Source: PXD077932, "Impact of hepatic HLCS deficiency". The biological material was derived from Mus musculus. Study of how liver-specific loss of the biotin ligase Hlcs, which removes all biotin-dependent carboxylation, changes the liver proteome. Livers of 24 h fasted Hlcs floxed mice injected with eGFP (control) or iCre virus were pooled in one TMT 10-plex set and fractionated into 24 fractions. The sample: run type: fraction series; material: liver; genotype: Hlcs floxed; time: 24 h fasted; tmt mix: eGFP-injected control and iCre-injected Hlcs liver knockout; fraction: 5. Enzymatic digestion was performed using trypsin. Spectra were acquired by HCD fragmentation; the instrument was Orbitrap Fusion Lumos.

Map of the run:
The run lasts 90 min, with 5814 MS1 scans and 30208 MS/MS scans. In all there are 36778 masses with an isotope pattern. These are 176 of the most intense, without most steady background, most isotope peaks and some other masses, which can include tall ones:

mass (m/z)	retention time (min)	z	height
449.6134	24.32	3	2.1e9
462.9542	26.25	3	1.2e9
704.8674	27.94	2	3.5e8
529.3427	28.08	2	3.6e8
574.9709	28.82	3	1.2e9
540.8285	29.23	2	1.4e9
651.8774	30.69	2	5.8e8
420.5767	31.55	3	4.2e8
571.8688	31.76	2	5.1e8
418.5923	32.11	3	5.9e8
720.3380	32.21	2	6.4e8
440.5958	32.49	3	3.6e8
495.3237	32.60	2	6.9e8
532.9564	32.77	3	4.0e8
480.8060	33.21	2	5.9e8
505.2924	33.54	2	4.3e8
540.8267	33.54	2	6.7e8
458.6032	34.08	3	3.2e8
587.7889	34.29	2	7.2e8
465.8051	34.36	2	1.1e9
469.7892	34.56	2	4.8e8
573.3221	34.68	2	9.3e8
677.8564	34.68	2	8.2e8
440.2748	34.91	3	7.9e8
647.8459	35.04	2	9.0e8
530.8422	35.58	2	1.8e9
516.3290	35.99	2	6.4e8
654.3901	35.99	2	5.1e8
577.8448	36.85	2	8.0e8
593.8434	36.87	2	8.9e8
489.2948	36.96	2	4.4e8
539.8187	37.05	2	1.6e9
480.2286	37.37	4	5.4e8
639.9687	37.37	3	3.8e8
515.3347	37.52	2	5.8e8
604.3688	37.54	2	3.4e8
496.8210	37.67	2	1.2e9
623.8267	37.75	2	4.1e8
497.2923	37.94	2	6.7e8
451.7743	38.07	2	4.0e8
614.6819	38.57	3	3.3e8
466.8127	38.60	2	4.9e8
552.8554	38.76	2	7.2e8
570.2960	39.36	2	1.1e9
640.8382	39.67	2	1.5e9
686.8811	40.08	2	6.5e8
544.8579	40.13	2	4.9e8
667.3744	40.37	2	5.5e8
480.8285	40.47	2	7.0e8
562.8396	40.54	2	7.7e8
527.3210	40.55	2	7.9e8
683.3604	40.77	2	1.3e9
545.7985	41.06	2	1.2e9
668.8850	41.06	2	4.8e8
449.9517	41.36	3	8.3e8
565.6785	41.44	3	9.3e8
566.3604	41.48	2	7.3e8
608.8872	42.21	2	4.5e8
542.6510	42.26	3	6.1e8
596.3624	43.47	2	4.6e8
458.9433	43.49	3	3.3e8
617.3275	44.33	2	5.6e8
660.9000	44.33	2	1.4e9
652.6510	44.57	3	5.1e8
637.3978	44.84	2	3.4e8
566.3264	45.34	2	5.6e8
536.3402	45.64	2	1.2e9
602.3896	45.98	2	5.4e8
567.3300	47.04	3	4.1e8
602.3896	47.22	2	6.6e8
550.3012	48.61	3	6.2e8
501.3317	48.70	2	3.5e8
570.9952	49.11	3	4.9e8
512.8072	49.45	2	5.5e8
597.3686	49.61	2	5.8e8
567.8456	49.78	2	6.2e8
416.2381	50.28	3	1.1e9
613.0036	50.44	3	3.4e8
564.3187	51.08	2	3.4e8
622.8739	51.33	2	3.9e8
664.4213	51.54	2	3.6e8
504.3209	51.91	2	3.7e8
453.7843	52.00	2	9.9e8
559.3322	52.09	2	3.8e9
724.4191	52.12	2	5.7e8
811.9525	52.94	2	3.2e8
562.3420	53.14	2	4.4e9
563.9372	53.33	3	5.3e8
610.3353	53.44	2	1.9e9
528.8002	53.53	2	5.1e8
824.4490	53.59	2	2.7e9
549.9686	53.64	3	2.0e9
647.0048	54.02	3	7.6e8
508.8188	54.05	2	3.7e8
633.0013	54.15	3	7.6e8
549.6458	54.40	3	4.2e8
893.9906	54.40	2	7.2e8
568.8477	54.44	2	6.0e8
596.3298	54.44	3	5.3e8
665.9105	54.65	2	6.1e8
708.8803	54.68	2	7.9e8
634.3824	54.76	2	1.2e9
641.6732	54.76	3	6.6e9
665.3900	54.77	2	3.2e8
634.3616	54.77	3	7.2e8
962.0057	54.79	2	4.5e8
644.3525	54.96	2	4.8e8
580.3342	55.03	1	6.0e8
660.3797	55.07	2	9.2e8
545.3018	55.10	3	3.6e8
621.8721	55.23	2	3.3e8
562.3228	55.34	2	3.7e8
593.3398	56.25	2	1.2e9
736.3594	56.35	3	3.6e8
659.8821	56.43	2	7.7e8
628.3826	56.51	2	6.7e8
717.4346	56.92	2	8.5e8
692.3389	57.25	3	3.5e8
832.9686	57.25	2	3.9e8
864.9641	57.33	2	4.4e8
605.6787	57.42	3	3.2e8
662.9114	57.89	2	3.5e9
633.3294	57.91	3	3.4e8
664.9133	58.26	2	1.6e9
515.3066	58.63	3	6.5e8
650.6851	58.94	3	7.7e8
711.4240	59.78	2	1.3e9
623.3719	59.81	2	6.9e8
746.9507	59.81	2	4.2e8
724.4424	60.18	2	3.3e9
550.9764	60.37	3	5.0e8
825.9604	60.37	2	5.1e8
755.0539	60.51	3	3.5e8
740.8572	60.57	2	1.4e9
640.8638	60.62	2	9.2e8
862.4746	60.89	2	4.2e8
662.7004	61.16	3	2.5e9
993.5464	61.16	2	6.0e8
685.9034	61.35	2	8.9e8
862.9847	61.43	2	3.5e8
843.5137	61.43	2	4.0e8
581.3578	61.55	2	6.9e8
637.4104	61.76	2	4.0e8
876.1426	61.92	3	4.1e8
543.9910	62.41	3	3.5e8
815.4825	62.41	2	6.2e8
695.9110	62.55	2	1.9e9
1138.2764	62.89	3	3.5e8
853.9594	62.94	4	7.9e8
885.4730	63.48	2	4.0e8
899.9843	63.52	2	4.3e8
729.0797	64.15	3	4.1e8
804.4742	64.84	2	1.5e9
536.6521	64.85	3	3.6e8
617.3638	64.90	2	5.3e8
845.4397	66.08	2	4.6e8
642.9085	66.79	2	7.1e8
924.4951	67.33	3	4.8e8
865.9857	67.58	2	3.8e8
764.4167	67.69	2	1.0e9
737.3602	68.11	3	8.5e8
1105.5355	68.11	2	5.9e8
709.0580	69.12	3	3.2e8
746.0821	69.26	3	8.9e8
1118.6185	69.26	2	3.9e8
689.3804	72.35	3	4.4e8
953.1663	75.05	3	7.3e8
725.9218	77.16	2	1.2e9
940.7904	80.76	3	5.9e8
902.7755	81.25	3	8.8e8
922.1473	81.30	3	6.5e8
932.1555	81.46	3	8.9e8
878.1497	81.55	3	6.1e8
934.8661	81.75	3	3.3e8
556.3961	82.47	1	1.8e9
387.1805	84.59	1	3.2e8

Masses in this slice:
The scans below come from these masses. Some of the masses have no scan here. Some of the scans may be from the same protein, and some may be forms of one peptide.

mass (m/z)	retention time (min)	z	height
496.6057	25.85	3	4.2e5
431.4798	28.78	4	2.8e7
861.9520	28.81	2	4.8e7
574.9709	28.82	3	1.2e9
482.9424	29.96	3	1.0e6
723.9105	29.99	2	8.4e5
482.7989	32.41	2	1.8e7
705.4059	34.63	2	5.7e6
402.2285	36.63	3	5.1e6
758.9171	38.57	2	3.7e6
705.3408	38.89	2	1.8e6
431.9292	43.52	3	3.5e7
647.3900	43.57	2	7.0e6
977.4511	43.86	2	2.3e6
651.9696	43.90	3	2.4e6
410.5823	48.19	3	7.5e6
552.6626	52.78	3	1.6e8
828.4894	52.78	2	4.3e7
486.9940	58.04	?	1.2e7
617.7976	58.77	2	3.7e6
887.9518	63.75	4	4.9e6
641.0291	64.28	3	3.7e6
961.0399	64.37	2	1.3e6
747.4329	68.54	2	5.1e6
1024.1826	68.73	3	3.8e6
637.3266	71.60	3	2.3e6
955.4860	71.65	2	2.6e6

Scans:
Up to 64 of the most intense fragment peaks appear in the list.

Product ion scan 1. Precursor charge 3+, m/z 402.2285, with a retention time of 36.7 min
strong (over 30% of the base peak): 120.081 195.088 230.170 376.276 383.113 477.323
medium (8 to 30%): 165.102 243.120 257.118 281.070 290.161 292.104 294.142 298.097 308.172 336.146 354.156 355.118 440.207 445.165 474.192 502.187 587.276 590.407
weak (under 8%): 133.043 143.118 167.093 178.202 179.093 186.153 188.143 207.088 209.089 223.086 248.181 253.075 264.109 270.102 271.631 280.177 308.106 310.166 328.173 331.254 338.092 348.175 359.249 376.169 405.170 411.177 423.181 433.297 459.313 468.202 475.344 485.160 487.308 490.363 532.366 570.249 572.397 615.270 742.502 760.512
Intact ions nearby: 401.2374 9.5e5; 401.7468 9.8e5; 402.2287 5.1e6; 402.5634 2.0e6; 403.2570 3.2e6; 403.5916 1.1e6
Rank 1: FC[Carbamidomethyl]HGILTK[TMT6plex] (very high)
From: Golgi apparatus protein 1 (Glg1, Q61543)
Peak annotations:
ion	m/z
y2	477.32
y1	376.28
imm(F)	120.08
intact tag	230.17
internal-HG	195.09
internal-C[Carbamidomethyl]H	298.10
b4	502.19
internal-C[Carbamidomethyl]HG	355.12
y3	590.41
b3	445.17
a5	587.28
internal-HGI	308.17
a4	474.19
y3-H2O	572.40
b5	615.27
y2-H2O	459.31
b3 2+	223.09
internal-HG-CO	167.09
internal-C[Carbamidomethyl]HGI	468.20
y5-H2O	742.50
internal-C[Carbamidomethyl]H-CO	270.10
y5	760.51
b2	308.11
imm(C(cam))	133.04
y1-NH3	359.25

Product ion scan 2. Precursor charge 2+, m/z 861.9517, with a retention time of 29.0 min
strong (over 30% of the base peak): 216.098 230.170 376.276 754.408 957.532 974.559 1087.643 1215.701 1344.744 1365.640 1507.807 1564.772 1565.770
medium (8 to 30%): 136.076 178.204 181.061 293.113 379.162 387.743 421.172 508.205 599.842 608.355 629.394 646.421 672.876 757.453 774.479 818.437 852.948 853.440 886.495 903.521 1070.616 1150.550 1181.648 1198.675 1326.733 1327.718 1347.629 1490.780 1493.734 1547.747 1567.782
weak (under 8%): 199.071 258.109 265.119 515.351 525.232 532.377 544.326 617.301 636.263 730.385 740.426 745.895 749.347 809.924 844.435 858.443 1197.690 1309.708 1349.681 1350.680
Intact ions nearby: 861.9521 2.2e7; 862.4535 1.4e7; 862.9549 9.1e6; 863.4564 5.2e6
Rank 1: SQYEQLAEQNRK[TMT6plex] (very high)
From: Keratin, type I cytoskeletal 10 (KRT10, P13645, Homo sapiens) (or a close relative), a common contaminant
Peak annotations:
ion	m/z
b2	216.10
y6	974.56
y7	1087.64
y8	1215.70
y9	1344.74
intact tag	230.17
y6-NH3	957.53
y10 2+	754.41
y10	1507.81
y1	376.28
y5	903.52
y7-NH3	1070.62
y5-NH3	886.50
b3	379.16
y8-NH3	1198.68
p-NH3 2+	853.44
y4-NH3	757.45
y4	774.48
y8 2+	608.36
internal-QYE	421.17
b4	508.21
internal-YE	293.11
y3-NH3	629.39
imm(Y)	136.08
y9-NH3	1327.72
p-H2O 2+	852.95
y9 2+	672.88
y11 2+	818.44
b11	1347.63
y10-NH3	1490.78
y8-NH3 2+	599.84
y3	646.42
y9-H2O	1326.73
b5	636.26
y7 2+	544.33
b2-NH3	199.07
y8-H2O	1197.69
y11-NH3 2+	809.92
y2-NH3	515.35
internal-EQ	258.11
b6	749.35
y10-NH3 2+	745.90
internal-YE-CO	265.12
y2	532.38

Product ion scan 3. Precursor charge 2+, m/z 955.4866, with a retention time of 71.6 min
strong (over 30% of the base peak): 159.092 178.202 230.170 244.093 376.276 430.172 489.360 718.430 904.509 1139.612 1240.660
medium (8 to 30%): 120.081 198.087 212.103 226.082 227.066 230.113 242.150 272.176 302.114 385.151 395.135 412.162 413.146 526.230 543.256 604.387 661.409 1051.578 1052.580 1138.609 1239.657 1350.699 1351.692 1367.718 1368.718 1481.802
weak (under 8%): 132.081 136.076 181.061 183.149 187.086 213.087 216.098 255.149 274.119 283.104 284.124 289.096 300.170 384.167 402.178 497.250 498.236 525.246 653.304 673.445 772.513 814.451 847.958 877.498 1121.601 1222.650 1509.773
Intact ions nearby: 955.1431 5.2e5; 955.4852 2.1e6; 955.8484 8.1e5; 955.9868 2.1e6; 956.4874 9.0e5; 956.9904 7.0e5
Rank 1: QDWLQTSFWGGDLK[TMT6plex] (very high)
From: Dipeptidyl peptidase 2 (Dpp7, Q9ET22)
Peak annotations:
ion	m/z
y2	489.36
y5	718.43
y1	376.28
imm(W)	159.09
y6	904.51
b3	430.17
b2	244.09
intact tag	230.17
y8 13C	1139.61
b3-NH3	413.15
y8	1138.61
y7 13C	1052.58
b2-H2O	226.08
y4	661.41
y9	1239.66
y7	1051.58
b3-H2O	412.16
imm(F)	120.08
y10-NH3 13C	1351.69
y10-NH3	1350.70
internal-DW	302.11
b2-NH3	227.07
y3	604.39
b4-NH3	526.23
internal-LQ	242.15
internal-QT-H2O	212.10
internal-WL-CO	272.18
y10	1367.72
b4	543.26
internal-QT	230.11
b4-H2O	525.25
internal-DW-CO	274.12
a2	216.10
internal-WL	300.17
a3	402.18
b5-H2O	653.30

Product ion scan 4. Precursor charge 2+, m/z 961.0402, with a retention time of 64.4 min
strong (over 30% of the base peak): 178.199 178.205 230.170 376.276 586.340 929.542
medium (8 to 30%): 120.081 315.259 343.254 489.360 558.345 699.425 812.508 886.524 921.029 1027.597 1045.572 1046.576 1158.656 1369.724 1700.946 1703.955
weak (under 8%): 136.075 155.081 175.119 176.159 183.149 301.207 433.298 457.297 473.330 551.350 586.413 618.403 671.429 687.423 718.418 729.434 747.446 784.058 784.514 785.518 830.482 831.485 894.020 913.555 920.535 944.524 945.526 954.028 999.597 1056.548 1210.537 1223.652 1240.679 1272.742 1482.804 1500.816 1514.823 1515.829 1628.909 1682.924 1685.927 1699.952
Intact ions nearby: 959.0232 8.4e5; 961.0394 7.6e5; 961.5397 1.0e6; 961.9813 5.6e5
Rank 1: [TMT6plex]-LNELLTNM[Oxidation]EELK[TMT6plex] (very high)
From: Regulator of microtubule dynamics protein 2 (Rmdn2, Q8BSE0)
Peak annotations:
ion	m/z
intact tag	230.17
y1	376.28
b3	586.34
b4	699.43
y2	489.36
b5	812.51
b1	343.25
a1	315.26
y7-CH4SO	1045.57
a3	558.35
y8-CH4SO	1158.66
b7	1027.60
b6	913.56
y3	618.40
b2	457.30
y6-CH4SO 13C	945.53
y6-CH4SO	944.52
y4	747.45
y4-H2O	729.43
a4	671.43
a7	999.60
y5-CH4SO	830.48
y11-CH4SO	1514.82
a5	784.51

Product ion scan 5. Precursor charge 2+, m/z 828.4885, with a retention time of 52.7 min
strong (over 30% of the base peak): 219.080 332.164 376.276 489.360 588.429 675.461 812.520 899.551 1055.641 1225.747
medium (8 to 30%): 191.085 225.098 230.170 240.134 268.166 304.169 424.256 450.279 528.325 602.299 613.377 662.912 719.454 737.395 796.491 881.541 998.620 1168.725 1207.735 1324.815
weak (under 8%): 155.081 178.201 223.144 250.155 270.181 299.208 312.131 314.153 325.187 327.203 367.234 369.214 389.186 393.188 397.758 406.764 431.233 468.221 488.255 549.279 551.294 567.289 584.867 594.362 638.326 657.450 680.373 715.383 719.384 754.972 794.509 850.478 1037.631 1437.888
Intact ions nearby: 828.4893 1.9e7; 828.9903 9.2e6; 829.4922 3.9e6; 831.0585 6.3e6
Rank 1: M[Oxidation]ALVGLGVSHSVLK[TMT6plex] (very high)
From: Cytochrome b-c1 complex subunit 2, mitochondrial (Uqcrc2, Q9DB77)
Peak annotations:
ion	m/z
y4	675.46
y6	899.55
y10	1225.75
y8	1055.64
b3	332.16
y2	489.36
b2	219.08
y5	812.52
y1	376.28
y3	588.43
b3-CH4SO	268.17
y11	1324.82
a2	191.09
intact tag	230.17
y7	998.62
y9	1168.73
y10 2+	613.38
internal-SH	225.10
p-CH4SO 2+	796.49
y8 2+	528.33
y6-H2O	881.54
y11 2+	662.91
a3	304.17
b5-CH4SO	424.26
y12 2+	719.45
y10-H2O	1207.74
y8-H2O	1037.63
y9 2+	584.87
b2-CH4SO	155.08
b7-CH4SO	594.36
b5	488.26
y4-H2O	657.45
internal-LVG	270.18
y5-H2O	794.51
internal-VGLG	327.20
internal-SHS	312.13
y13 2+	754.97
b4	431.23
y12	1437.89
b3-H2O	314.15
b4-CH4SO	367.23

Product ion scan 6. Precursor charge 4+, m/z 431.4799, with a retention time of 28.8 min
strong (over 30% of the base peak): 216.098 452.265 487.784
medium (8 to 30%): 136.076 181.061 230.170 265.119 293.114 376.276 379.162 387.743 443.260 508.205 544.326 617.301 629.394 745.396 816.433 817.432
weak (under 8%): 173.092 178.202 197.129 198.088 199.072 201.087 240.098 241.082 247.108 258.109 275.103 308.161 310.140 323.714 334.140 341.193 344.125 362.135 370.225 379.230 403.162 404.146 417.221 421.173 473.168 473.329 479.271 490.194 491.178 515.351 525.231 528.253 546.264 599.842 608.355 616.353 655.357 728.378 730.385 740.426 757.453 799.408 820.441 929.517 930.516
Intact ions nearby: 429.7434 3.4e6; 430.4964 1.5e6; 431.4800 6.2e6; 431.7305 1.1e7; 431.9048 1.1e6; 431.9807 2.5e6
Same neutral mass as scan 2, at another charge and at about the same time. The peaks in common include that scan's b2, b3, b4, y1, y7 2+ and y8 2+.
Rank 1: SQYEQLAEQNRK[TMT6plex] (very high)
From: Keratin, type I cytoskeletal 10 (KRT10, P13645, Homo sapiens) (or a close relative), a common contaminant
Peak annotations:
ion	m/z
y6 2+	487.78
b2	216.10
y5 2+	452.27
imm(Y)	136.08
intact tag	230.17
y4 2+	387.74
y1	376.28
y7 2+	544.33
b3	379.16
y3-NH3	629.39
internal-YE	293.11
internal-YE-CO	265.12
y5-H2O 2+	443.26
y10-H2O 2+	745.40
b4	508.21
internal-QYE	421.17
internal-EQ-H2O	240.10
y8-NH3 2+	599.84
y2-NH3	515.35
internal-AE-CO	173.09
y4-NH3	757.45
y4-NH3 2+	379.23
b2-NH3	199.07
internal-EQ	258.11
b4-H2O	490.19
internal-AE	201.09
b4-NH3	491.18
b3-NH3	362.14
y3 2+	323.71
y8 2+	608.36
internal-EQNR	528.25
internal-QYE-H2O	403.16
y6-NH3 2+	479.27
b2-H2O	198.09
internal-YE-H2O	275.10

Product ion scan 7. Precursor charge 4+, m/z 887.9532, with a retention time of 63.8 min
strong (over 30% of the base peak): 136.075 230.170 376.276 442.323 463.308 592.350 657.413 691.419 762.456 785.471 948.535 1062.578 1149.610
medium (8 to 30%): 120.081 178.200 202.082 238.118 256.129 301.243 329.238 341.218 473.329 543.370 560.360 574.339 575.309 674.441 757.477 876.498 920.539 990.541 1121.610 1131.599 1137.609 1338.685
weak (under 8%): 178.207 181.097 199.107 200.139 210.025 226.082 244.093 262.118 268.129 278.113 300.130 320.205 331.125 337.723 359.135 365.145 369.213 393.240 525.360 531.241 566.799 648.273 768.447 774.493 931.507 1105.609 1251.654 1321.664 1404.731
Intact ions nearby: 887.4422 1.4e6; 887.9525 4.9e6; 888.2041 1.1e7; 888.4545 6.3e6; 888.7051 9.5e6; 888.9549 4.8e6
Rank 1: [TMT6plex]-VITNQYNSPTGLYSSENISNFNNAVESK[TMT6plex] (very high)
From: PDZ and LIM domain protein 1 (Pdlim1, O70400)
Peak annotations:
ion	m/z
y3	592.35
b5	785.47
y4	691.42
y2	463.31
b8	1149.61
b2	442.32
b6	948.54
imm(Y)	136.08
b4	657.41
b7	1062.58
intact tag	230.17
y1	376.28
y5	762.46
b1	329.24
b3	543.37
y7	990.54
y6	876.50
y10	1338.69
y3-H2O	574.34
a5	757.48
internal-NS	202.08
a6	920.54
internal-PTG-H2O	238.12
b8-H2O	1131.60
imm(F)	120.08
a8	1121.61
internal-PTG	256.13
y8	1137.61
a1	301.24
internal-PTGL	369.21
y10-NH3	1321.66
y9	1251.65
internal-NNA	300.13
internal-PT-H2O	181.10
internal-NF	262.12
internal-SEN	331.13
b3-H2O	525.36
internal-YN	278.11
internal-PT	199.11
internal-EN	244.09
b11	1404.73
internal-EN-H2O	226.08
b6-NH3	931.51
internal-YNS	365.15
b5-NH3	768.45

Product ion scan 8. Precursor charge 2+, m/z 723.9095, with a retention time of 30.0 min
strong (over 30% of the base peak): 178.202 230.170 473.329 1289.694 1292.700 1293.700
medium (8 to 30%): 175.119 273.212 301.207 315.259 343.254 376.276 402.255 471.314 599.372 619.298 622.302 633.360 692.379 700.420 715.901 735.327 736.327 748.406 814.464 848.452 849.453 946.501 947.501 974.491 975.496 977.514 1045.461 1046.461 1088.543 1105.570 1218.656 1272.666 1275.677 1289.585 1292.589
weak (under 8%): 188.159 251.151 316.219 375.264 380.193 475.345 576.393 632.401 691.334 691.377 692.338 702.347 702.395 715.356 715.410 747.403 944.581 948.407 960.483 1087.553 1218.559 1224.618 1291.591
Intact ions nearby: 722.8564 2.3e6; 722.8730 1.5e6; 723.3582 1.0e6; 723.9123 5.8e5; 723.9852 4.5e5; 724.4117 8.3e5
Rank 1: [TMT6plex]-LQQTNC[Carbamidomethyl]PK[TMT6plex] (very high)
From: Retinoic acid receptor responder protein 2 (Rarres2, Q9DD06)
Peak annotations:
ion	m/z
intact tag	230.17
y2	473.33
y1	376.28
b2	471.31
b1	343.25
a6	946.50
b5	814.46
y5	848.45
y3	633.36
b4	700.42
a1	315.26
b6	974.49
b3	599.37
y4	747.40

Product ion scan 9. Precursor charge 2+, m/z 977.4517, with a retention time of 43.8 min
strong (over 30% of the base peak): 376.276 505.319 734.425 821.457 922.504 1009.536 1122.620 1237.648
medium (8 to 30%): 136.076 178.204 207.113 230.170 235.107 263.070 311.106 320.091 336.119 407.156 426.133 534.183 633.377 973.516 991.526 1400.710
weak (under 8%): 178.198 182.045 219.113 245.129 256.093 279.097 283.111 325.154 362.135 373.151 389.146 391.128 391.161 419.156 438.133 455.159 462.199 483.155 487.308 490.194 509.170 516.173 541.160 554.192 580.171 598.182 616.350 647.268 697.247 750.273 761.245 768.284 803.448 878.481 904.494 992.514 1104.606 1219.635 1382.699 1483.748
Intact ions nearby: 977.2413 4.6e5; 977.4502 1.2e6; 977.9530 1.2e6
Rank 1: AYGDM[Oxidation]YDLSTSTQEK[TMT6plex] (very high)
From: Regulator of microtubule dynamics protein 2 (Rmdn2, Q8BSE0)
Peak annotations:
ion	m/z
y7	1009.54
y6	922.50
y5	821.46
y1	376.28
y8	1122.62
y9	1237.65
y2	505.32
y4	734.43
intact tag	230.17
y3	633.38
internal-GDM[Oxidation]	320.09
y10	1400.71
a2	207.11
imm(Y)	136.08
internal-DM[Oxidation]Y	426.13
internal-DM[Oxidation]	263.07
internal-YGD	336.12
b2	235.11
y7-H2O	991.53
b4	407.16
internal-M[Oxidation]Y	311.11
internal-YGDM[Oxidation]	483.16
y6-H2O	904.49
b5-CH4SO	490.19
b7-CH4SO	768.28
y3-NH3	616.35
b5	554.19
internal-DM[Oxidation]YD	541.16
y9-H2O	1219.64
internal-M[Oxidation]Y-CO	283.11
y2-H2O	487.31
y8-H2O	1104.61
y7-NH3	992.51
y5-H2O	803.45
y11-CH4SO	1483.75
y10-H2O	1382.70
b4-H2O	389.15
internal-YD	279.10

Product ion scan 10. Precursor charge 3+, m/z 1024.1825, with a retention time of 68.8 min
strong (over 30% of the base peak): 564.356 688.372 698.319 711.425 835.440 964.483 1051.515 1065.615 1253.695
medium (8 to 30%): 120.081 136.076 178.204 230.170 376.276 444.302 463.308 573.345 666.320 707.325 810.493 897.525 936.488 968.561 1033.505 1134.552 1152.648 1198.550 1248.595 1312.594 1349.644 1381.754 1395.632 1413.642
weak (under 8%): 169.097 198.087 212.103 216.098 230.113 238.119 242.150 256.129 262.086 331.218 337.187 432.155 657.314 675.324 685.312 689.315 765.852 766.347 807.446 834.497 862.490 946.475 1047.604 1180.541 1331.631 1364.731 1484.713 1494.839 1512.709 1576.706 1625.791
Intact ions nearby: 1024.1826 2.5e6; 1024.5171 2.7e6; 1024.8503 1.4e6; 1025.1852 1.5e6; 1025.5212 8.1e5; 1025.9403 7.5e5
Rank 1: [TMT6plex]-TIEDFESM[Oxidation]NTYLQTSPASVFTSK[TMT6plex] (very high)
From: Arylamine N-acetyltransferase 2 (Nat2, P50295)
Peak annotations:
ion	m/z
y8	1065.62
b6	964.48
y4	711.43
b4	688.37
b7	1051.52
b5	835.44
y3	564.36
y10	1253.70
y1	376.28
y9	1152.65
y6	897.53
intact tag	230.17
b7-H2O	1033.51
y2	463.31
b8	1198.55
y5	810.49
b3	573.35
y11	1381.75
b10	1413.64
a6	936.49
imm(Y)	136.08
b9	1312.59
b8-CH4SO	1134.55
b10-H2O	1395.63
b9-CH4SO	1248.60
y7	968.56
imm(F)	120.08
b10-CH4SO	1349.64
b2	444.30
internal-SPA-H2O	238.12
b8-H2O	1180.54
internal-NT	216.10
internal-SPA	256.13
b1	331.22
b11	1576.71
internal-QT-H2O	212.10
y12	1494.84
y8-H2O	1047.60
internal-PA	169.10
b11-CH4SO	1512.71
b6-H2O	946.48
internal-LQ	242.15
a5	807.45
internal-NT-H2O	198.09
internal-M[Oxidation]N	262.09
internal-QT	230.11
b12-CH4SO	1625.79
y11-NH3	1364.73

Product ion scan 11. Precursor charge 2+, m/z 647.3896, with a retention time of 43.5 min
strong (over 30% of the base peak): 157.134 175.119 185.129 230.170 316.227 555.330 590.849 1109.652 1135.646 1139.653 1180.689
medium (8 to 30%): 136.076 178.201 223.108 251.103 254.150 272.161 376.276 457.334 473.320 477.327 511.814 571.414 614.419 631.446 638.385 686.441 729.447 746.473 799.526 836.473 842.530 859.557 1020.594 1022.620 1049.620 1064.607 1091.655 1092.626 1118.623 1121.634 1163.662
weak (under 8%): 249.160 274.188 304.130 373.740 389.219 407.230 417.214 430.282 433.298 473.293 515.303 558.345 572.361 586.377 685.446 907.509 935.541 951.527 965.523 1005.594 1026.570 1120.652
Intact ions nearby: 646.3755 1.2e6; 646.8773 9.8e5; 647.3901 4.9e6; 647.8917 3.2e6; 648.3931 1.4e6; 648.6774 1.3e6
Rank 1: LASYLDK[TMT6plex]VR (very high)
From: Keratin, type I cytoskeletal 10 (KRT10, P13645, Homo sapiens) (or a close relative), a common contaminant
Peak annotations:
ion	m/z
y7	1109.65
intact tag	230.17
y1	175.12
y8 2+	590.85
y8	1180.69
y7 2+	555.33
a2	157.13
b2	185.13
y5	859.56
y4-NH3	729.45
y4	746.47
y5-NH3	842.53
b3	272.16
y6	1022.62
y3	631.45
y7-NH3	1092.63
imm(Y)	136.08
internal-SY-CO	223.11
y3-NH3	614.42
p-H2O 2+	638.39
b7	1020.59
y6 2+	511.81
b3-H2O	254.15
y8-NH3	1163.66
internal-K[TMT6plex]V	457.33
internal-SY	251.10
y6-NH3	1005.59
y2	274.19
internal-LDK[TMT6plex]	586.38
y4 2+	373.74
internal-DK[TMT6plex]	473.29
internal-LDK[TMT6plex]V	685.45
b4-H2O	417.21
y5 2+	430.28
internal-DK[TMT6plex]V	572.36

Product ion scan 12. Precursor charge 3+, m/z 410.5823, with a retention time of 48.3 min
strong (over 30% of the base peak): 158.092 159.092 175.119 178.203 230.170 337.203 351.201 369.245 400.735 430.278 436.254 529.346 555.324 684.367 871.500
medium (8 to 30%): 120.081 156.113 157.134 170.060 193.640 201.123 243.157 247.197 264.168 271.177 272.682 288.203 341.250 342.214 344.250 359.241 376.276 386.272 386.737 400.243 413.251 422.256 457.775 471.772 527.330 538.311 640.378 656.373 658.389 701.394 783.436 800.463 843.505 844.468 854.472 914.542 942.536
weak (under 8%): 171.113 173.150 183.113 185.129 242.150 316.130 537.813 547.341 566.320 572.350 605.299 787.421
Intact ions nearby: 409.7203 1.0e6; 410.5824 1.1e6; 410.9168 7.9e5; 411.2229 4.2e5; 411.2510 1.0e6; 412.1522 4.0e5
Rank 1: [TMT6plex]-RWEVAALR (very high)
From: Cytochrome b-c1 complex subunit 2, mitochondrial (Uqcrc2, Q9DB77)
Peak annotations:
ion	m/z
y1	175.12
y4	430.28
b3-NH3	684.37
b3 2+	351.20
b5 2+	436.25
y5	529.35
b2-NH3	555.32
imm(W)	159.09
b4 2+	400.74
y1-NH3	158.09
b5	871.50
intact tag	230.17
b6 2+	471.77
y2-NH3	271.18
y7	844.47
y3	359.24
y6	658.39
a6	914.54
b1	386.27
b3	701.39
b4	800.46
b1 2+	193.64
y2	288.20
b4-NH3	783.44
internal-AL-CO	157.13
y4-NH3	413.25
y3-NH3	342.21
y6-H2O	640.38
b6	942.54
b5-NH3	854.47
a5	843.51
internal-WE	316.13
internal-AL	185.13
internal-VAA	242.15
internal-VA	171.11
b2	572.35

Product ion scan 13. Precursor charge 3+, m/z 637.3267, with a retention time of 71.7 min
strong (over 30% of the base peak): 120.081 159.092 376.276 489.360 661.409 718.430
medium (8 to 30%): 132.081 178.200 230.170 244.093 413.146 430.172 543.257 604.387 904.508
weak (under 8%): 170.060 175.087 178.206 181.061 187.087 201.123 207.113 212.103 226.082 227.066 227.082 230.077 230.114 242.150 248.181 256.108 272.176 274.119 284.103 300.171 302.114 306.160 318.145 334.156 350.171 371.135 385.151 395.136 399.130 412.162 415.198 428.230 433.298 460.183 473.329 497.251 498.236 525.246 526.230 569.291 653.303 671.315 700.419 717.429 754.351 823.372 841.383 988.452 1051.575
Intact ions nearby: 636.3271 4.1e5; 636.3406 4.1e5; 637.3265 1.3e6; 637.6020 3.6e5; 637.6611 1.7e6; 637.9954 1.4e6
The same neutral mass as scan 3, in a different charge state and at about the same time. Recurring here: scan 3's b4, y1, y2, y3, y4, y5, y6 and y7.
Rank 1: QDWLQTSFWGGDLK[TMT6plex] (very high)
From: Dipeptidyl peptidase 2 (Dpp7, Q9ET22)
Peak annotations:
ion	m/z
imm(W)	159.09
y5	718.43
y1	376.28
y2	489.36
imm(F)	120.08
y4	661.41
intact tag	230.17
b3	430.17
y6	904.51
y3	604.39
b3-NH3	413.15
b2	244.09
b4	543.26
b3-H2O	412.16
b4-H2O	525.25
internal-DW	302.11
b4-NH3	526.23
y5-H2O	700.42
b2-H2O	226.08
internal-GGD	230.08
internal-WL-CO	272.18
internal-QT-H2O	212.10
internal-LQ	242.15
internal-FW-CO	306.16
b2-NH3	227.07
b6-H2O	754.35
b5-H2O	653.30
b5	671.32
b7-H2O	841.38
internal-DWL	415.20
internal-DW-CO	274.12
internal-FW	334.16
internal-QT	230.11
internal-WL	300.17
b8-H2O	988.45
internal-WLQ	428.23
y7	1051.58

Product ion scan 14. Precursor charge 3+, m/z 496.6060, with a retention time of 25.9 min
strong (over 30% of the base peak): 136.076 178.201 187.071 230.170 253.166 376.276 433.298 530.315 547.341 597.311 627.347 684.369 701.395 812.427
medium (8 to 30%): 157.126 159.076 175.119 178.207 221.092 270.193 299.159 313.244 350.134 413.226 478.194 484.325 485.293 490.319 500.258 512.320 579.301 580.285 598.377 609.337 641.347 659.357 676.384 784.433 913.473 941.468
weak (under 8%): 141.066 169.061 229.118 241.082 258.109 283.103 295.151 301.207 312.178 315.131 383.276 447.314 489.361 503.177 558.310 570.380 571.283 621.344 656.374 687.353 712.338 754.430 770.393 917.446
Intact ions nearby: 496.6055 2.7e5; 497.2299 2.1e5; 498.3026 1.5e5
Rank 1: IRLEDGQENGK[TMT6plex] (very high)
From: tRNA-dihydrouridine(47) synthase [NAD(P)(+)] (Dus3l, A0A0R4IZY9)
Peak annotations:
ion	m/z
y2	433.30
b5	627.35
y1	376.28
intact tag	230.17
y3	547.34
b6	684.37
b7	812.43
b2-NH3	253.17
y3-NH3	530.32
a7	784.43
y4	676.38
b2	270.19
b4	512.32
y4-NH3	659.36
a8	913.47
a4	484.33
b8	941.47
b5-H2O	609.34
internal-GQE	315.13
internal-QE	258.11
a6	656.37
b3	383.28

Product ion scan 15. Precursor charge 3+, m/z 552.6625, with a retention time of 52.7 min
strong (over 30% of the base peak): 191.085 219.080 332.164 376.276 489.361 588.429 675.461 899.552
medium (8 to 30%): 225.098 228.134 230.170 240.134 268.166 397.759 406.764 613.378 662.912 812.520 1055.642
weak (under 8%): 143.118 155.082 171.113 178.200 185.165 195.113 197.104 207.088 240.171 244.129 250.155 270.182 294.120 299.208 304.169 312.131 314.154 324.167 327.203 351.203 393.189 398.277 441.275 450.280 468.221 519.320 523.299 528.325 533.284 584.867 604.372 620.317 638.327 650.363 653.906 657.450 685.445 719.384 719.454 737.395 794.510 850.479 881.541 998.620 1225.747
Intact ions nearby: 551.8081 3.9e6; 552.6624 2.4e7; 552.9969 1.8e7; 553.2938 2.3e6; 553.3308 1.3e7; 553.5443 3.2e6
Same neutral mass as scan 5, at another charge and at about the same time. Recurring here: that scan's y7, y8, y8 2+, y9 2+, y10, y10 2+, y11 2+ and y12 2+.
Rank 1: M[Oxidation]ALVGLGVSHSVLK[TMT6plex] (very high)
From: Cytochrome b-c1 complex subunit 2, mitochondrial (Uqcrc2, Q9DB77)
Peak annotations:
ion	m/z
y4	675.46
y2	489.36
y3	588.43
b3	332.16
y6	899.55
y1	376.28
a2	191.09
b2	219.08
y5	812.52
b3-CH4SO	268.17
internal-SH	225.10
y10 2+	613.38
y5 2+	406.76
y11 2+	662.91
intact tag	230.17
internal-GLG	228.13
y8	1055.64
y5-H2O 2+	397.76
y8 2+	528.33
y6 2+	450.28
b2-CH4SO	155.08
y6-H2O 2+	441.28
y6-H2O	881.54
internal-VGLG	327.20
y4-H2O	657.45
internal-LVG	270.18
y11-H2O 2+	653.91
internal-SH-CO	197.10
internal-SHS	312.13
y9 2+	584.87
a3	304.17
internal-SHS-H2O	294.12
y5-H2O	794.51
y8-H2O 2+	519.32
y10-H2O 2+	604.37
b3-H2O	314.15
internal-SH-H2O	207.09
internal-GL	171.11
internal-VSH	324.17
y12 2+	719.45
y7	998.62
internal-GL-CO	143.12
y10	1225.75
internal-GVS	244.13

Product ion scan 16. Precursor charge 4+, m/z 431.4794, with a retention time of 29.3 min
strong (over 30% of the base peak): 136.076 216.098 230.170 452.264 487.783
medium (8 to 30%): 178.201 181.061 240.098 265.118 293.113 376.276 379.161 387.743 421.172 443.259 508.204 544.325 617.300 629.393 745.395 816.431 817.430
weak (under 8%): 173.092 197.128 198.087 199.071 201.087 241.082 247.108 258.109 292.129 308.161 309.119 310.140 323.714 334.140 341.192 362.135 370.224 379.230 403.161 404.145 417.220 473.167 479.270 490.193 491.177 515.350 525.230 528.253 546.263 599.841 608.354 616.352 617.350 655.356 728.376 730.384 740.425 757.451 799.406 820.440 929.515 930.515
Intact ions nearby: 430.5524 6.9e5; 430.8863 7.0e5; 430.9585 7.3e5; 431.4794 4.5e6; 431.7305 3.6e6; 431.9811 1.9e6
Same neutral mass as scan 2, at another charge and at about the same time. Recurring here: that scan's b2, b3, b4, y1, y7 2+ and y8 2+.
Rank 1: SQYEQLAEQNRK[TMT6plex] (very high)
From: Keratin, type I cytoskeletal 10 (KRT10, P13645, Homo sapiens) (or a close relative), a common contaminant
Peak annotations:
ion	m/z
y6 2+	487.78
b2	216.10
y5 2+	452.26
imm(Y)	136.08
intact tag	230.17
y4 2+	387.74
y1	376.28
y7 2+	544.33
b3	379.16
internal-YE	293.11
y3-NH3	629.39
internal-YE-CO	265.12
y10-H2O 2+	745.40
y5-H2O 2+	443.26
b4	508.20
internal-EQ-H2O	240.10
internal-QYE	421.17
y2-NH3	515.35
y4-NH3	757.45
b2-NH3	199.07
internal-AE-CO	173.09
y8-NH3 2+	599.84
y4-NH3 2+	379.23
internal-AE	201.09
internal-EQ	258.11
y6-NH3 2+	479.27
b4-H2O	490.19
b3-NH3	362.14
y3 2+	323.71
internal-QYE-H2O	403.16
b4-NH3	491.18
internal-QY	292.13
internal-EQNR	528.25
y8 2+	608.35
b2-H2O	198.09

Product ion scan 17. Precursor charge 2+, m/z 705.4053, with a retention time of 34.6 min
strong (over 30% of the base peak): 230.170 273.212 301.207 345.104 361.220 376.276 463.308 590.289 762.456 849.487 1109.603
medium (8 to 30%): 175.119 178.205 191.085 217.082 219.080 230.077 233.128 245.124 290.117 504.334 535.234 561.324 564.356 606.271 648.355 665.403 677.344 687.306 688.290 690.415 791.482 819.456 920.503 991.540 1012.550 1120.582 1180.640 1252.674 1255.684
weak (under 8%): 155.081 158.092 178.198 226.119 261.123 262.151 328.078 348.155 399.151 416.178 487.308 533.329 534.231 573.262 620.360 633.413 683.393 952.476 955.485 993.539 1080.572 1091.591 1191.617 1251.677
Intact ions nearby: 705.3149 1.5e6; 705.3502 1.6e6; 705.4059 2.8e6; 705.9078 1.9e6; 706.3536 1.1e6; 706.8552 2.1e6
Rank 1: [TMT6plex]-APYSPTTSK[TMT6plex] (very high)
From: Deubiquitinating protein VCPIP1 (Vcpip1, Q8CDG3)
Peak annotations:
ion	m/z
intact tag	230.17
y8	1109.60
y5	762.46
b1	301.21
y1	376.28
a1	273.21
y6	849.49
y2	463.31
b4	648.36
y3	564.36
y7	1012.55
b3	561.32
y4	665.40
a3	533.33
internal-PYS	348.16
a4	620.36
y8-H2O	1091.59

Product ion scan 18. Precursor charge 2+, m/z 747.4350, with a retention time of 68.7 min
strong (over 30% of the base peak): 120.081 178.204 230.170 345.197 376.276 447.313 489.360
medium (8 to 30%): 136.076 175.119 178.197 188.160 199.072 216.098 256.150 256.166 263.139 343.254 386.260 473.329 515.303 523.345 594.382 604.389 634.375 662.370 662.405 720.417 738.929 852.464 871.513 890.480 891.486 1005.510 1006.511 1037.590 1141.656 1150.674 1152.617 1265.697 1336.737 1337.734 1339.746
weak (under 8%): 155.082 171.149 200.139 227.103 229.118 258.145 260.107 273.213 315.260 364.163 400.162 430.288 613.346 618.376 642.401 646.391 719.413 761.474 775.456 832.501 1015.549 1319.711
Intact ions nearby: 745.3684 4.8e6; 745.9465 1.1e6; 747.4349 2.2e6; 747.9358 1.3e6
Rank 1: [TMT6plex]-DIGFLDDLK[TMT6plex] (very high)
From: tRNA pseudouridine synthase Pus10 (Pus10, Q9D3U0)
Peak annotations:
ion	m/z
intact tag	230.17
y1	376.28
imm(F)	120.08
b1	345.20
y2	489.36
b7	1005.51
b3	515.30
y3	604.39
a4	634.38
b6	890.48
b4	662.37
p-NH3 2+	738.93
a2	430.29
y4	719.41
b5	775.46
y5	832.50

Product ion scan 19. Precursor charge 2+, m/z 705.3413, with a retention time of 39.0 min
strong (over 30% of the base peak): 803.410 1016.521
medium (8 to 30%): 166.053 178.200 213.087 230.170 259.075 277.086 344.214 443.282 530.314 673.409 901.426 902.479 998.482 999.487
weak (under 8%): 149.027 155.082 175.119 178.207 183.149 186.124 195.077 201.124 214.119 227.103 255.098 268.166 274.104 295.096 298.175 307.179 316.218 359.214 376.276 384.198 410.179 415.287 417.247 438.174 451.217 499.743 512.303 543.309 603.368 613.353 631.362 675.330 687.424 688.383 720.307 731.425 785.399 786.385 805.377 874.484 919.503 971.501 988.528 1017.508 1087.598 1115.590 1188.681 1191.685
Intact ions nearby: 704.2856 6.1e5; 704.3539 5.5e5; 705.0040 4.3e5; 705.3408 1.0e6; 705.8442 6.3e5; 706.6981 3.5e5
Rank 1: [TMT6plex]-NVSTGDVNVEM[Oxidation] (very high)
From: Keratin, type I cytoskeletal 10 (KRT10, P13645, Homo sapiens) (or a close relative), a common contaminant
Peak annotations:
ion	m/z
b6	803.41
b8	1016.52
y2-H2O	277.09
b7	902.48
y1	166.05
b3	530.31
b2	443.28
b8-NH3	999.49
b1	344.21
intact tag	230.17
b4	631.36
a8	988.53
a2	415.29
y2	295.10
b5	688.38
internal-VN	214.12
a7	874.48
b9	1115.59
internal-VN-CO	186.12
a9	1087.60
internal-TGD	274.10
b6-H2O	785.40
a4	603.37
b3-H2O	512.30
a1	316.22
b4-H2O	613.35
b6-NH3	786.39

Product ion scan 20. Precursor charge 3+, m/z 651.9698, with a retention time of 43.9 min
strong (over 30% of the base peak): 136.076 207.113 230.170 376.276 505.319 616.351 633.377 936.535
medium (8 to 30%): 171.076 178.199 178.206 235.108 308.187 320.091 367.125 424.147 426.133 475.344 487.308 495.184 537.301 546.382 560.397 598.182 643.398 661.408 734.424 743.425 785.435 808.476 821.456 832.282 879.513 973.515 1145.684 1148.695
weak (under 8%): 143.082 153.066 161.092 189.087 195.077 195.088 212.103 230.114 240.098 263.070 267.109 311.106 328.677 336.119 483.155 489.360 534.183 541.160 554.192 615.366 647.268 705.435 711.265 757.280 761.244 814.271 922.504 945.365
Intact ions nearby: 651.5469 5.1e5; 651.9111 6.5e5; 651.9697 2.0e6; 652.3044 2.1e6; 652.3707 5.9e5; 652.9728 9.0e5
Same neutral mass as scan 9, at another charge and at about the same time. Recurring here: that scan's b2, b5, y1, y2, y3, y4, y5 and y6.
Rank 1: AYGDM[Oxidation]YDLSTSTQEK[TMT6plex] (very high)
From: Regulator of microtubule dynamics protein 2 (Rmdn2, Q8BSE0)
Peak annotations:
ion	m/z
y1	376.28
y2	505.32
imm(Y)	136.08
y3	633.38
a2	207.11
y3-NH3	616.35
intact tag	230.17
b7	832.28
y4	734.42
internal-GDM[Oxidation]	320.09
y3-H2O 2+	308.19
y2-H2O	487.31
y5	821.46
internal-DM[Oxidation]Y	426.13
internal-ST-H2O	171.08
b2	235.11
internal-DM[Oxidation]	263.07
internal-TQ-H2O	212.10
b5	554.19
internal-YGDM[Oxidation]	483.16
internal-TQ	230.11
internal-DM[Oxidation]YD	541.16
b8	945.37
internal-M[Oxidation]Y	311.11
y6	922.50
y3-H2O	615.37
internal-YGD	336.12
internal-ST-CO	161.09
b7-H2O	814.27
internal-ST	189.09

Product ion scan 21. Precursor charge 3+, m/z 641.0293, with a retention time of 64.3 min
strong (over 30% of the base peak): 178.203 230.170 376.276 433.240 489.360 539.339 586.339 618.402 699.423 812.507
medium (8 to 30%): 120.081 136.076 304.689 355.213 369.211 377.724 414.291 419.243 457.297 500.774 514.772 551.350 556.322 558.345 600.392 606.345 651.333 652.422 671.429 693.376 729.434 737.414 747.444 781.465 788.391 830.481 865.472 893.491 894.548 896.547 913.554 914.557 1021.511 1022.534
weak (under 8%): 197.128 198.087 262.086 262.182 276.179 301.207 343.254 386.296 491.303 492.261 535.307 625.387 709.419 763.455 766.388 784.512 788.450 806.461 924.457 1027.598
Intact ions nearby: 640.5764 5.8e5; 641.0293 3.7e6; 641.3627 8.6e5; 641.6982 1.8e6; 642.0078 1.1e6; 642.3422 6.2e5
Same neutral mass as scan 4, at another charge and at about the same time. Recurring here: that scan's b4, b5, b6, b7, y1, y2, y3 and y4.
Rank 1: [TMT6plex]-LNELLTNM[Oxidation]EELK[TMT6plex] (very high)
From: Regulator of microtubule dynamics protein 2 (Rmdn2, Q8BSE0)
Peak annotations:
ion	m/z
y1	376.28
b3	586.34
b4	699.42
y2	489.36
intact tag	230.17
y3	618.40
b5	812.51
y4	747.44
a3	558.35
b6 13C	914.56
a4	671.43
b2	457.30
b6	913.55
y4-H2O	729.43
y3-H2O	600.39
y5-CH4SO	830.48
b7	1027.60
b1	343.25
a5	784.51
internal-NM[Oxidation]	262.09

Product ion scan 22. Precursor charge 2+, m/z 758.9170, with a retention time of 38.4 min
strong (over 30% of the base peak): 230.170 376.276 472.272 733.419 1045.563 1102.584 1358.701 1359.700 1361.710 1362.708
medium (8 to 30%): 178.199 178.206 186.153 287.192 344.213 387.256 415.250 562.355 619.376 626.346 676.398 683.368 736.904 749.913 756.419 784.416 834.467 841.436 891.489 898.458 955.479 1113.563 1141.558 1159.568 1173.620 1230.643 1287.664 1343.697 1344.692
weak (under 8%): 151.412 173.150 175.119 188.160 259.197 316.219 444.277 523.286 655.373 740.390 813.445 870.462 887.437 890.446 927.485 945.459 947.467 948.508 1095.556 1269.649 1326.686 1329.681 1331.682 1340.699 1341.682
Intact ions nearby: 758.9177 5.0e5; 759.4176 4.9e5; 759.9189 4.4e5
Rank 1: [TMT6plex]-GGAGPGGTGGGWK[TMT6plex] (very high)
From: Golgi apparatus protein 1 (Glg1, Q61543)
Peak annotations:
ion	m/z
intact tag	230.17
y9	1045.56
b4	472.27
y10	1102.58
y1	376.28
y5	733.42
a3	387.26
b3	415.25
a12	1113.56
b11	955.48
p-H2O 2+	749.91
b2	344.21
y7	891.49
b10	898.46
y12	1230.64
y4	676.40
y3	619.38
b7	683.37
b12	1141.56
y6	834.47
b6	626.35
y2	562.36
b9	841.44
a8	756.42
b8	784.42
b1	287.19
y11	1173.62
y8	948.51
a11	927.49
y9 2+	523.29
a4	444.28
a2	316.22
a1	259.20
a9	813.45
a7	655.37
a10	870.46

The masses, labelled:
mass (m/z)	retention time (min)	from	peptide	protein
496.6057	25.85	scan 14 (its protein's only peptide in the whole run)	IRLEDGQENGK[TMT6plex]	Dus3l (rests on one peptide)
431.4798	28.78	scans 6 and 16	SQYEQLAEQNRK[TMT6plex]	KRT10 of Homo sapiens (or a close relative), a contaminant
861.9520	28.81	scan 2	SQYEQLAEQNRK[TMT6plex]	KRT10 of Homo sapiens (or a close relative), a contaminant
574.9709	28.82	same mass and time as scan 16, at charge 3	SQYEQLAEQNRK[TMT6plex]	KRT10 of Homo sapiens (or a close relative), a contaminant
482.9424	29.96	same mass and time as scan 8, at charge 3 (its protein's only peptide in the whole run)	[TMT6plex]-LQQTNC[Carbamidomethyl]PK[TMT6plex]	Rarres2 (rests on one peptide)
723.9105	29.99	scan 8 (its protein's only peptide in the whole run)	[TMT6plex]-LQQTNC[Carbamidomethyl]PK[TMT6plex]	Rarres2 (rests on one peptide)
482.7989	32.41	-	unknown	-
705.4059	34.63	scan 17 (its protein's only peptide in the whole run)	[TMT6plex]-APYSPTTSK[TMT6plex]	Vcpip1 (rests on one peptide)
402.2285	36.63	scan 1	FC[Carbamidomethyl]HGILTK[TMT6plex]	Glg1
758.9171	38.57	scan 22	[TMT6plex]-GGAGPGGTGGGWK[TMT6plex]	Glg1
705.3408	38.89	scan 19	[TMT6plex]-NVSTGDVNVEM[Oxidation]	KRT10 of Homo sapiens (or a close relative), a contaminant
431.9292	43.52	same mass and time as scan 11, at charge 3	LASYLDK[TMT6plex]VR	KRT10 of Homo sapiens (or a close relative), a contaminant
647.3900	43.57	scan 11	LASYLDK[TMT6plex]VR	KRT10 of Homo sapiens (or a close relative), a contaminant
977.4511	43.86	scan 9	AYGDM[Oxidation]YDLSTSTQEK[TMT6plex]	Rmdn2
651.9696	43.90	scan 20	AYGDM[Oxidation]YDLSTSTQEK[TMT6plex]	Rmdn2
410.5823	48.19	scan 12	[TMT6plex]-RWEVAALR	Uqcrc2
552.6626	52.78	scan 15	M[Oxidation]ALVGLGVSHSVLK[TMT6plex]	Uqcrc2
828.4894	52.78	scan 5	M[Oxidation]ALVGLGVSHSVLK[TMT6plex]	Uqcrc2
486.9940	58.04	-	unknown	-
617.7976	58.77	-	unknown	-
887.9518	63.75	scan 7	[TMT6plex]-VITNQYNSPTGLYSSENISNFNNAVESK[TMT6plex]	Pdlim1
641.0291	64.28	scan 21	[TMT6plex]-LNELLTNM[Oxidation]EELK[TMT6plex]	Rmdn2
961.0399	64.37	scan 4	[TMT6plex]-LNELLTNM[Oxidation]EELK[TMT6plex]	Rmdn2
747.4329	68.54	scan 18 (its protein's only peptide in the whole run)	[TMT6plex]-DIGFLDDLK[TMT6plex]	Pus10 (rests on one peptide)
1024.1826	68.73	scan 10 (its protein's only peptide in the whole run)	[TMT6plex]-TIEDFESM[Oxidation]NTYLQTSPASVFTSK[TMT6plex]	Nat2 (rests on one peptide)
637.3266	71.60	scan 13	QDWLQTSFWGGDLK[TMT6plex]	Dpp7
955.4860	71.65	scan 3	QDWLQTSFWGGDLK[TMT6plex]	Dpp7

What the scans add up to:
- Scans 1 and 22: 2 peptides of Golgi apparatus protein 1 (Glg1, Q61543). These scans cover residues 95-107 and 945-952 of its 1175 residues.
- Scans 2, 6, 11, 16 and 19: 3 peptides of Keratin, type I cytoskeletal 10 (KRT10, P13645, Homo sapiens), a common contaminant. These scans cover residues 157-165, 296-306 and 323-334 of its 584 residues. 1 of the peptides could also come from a close relative.
- Scans 4, 9, 20 and 21: 2 peptides of Regulator of microtubule dynamics protein 2 (Rmdn2, Q8BSE0). These scans cover residues 79-90 and 223-237 of its 410 residues.
- Scans 5, 12 and 15: 2 peptides of Cytochrome b-c1 complex subunit 2, mitochondrial (Uqcrc2, Q9DB77). These scans cover residues 148-155 and 218-231 of its 453 residues.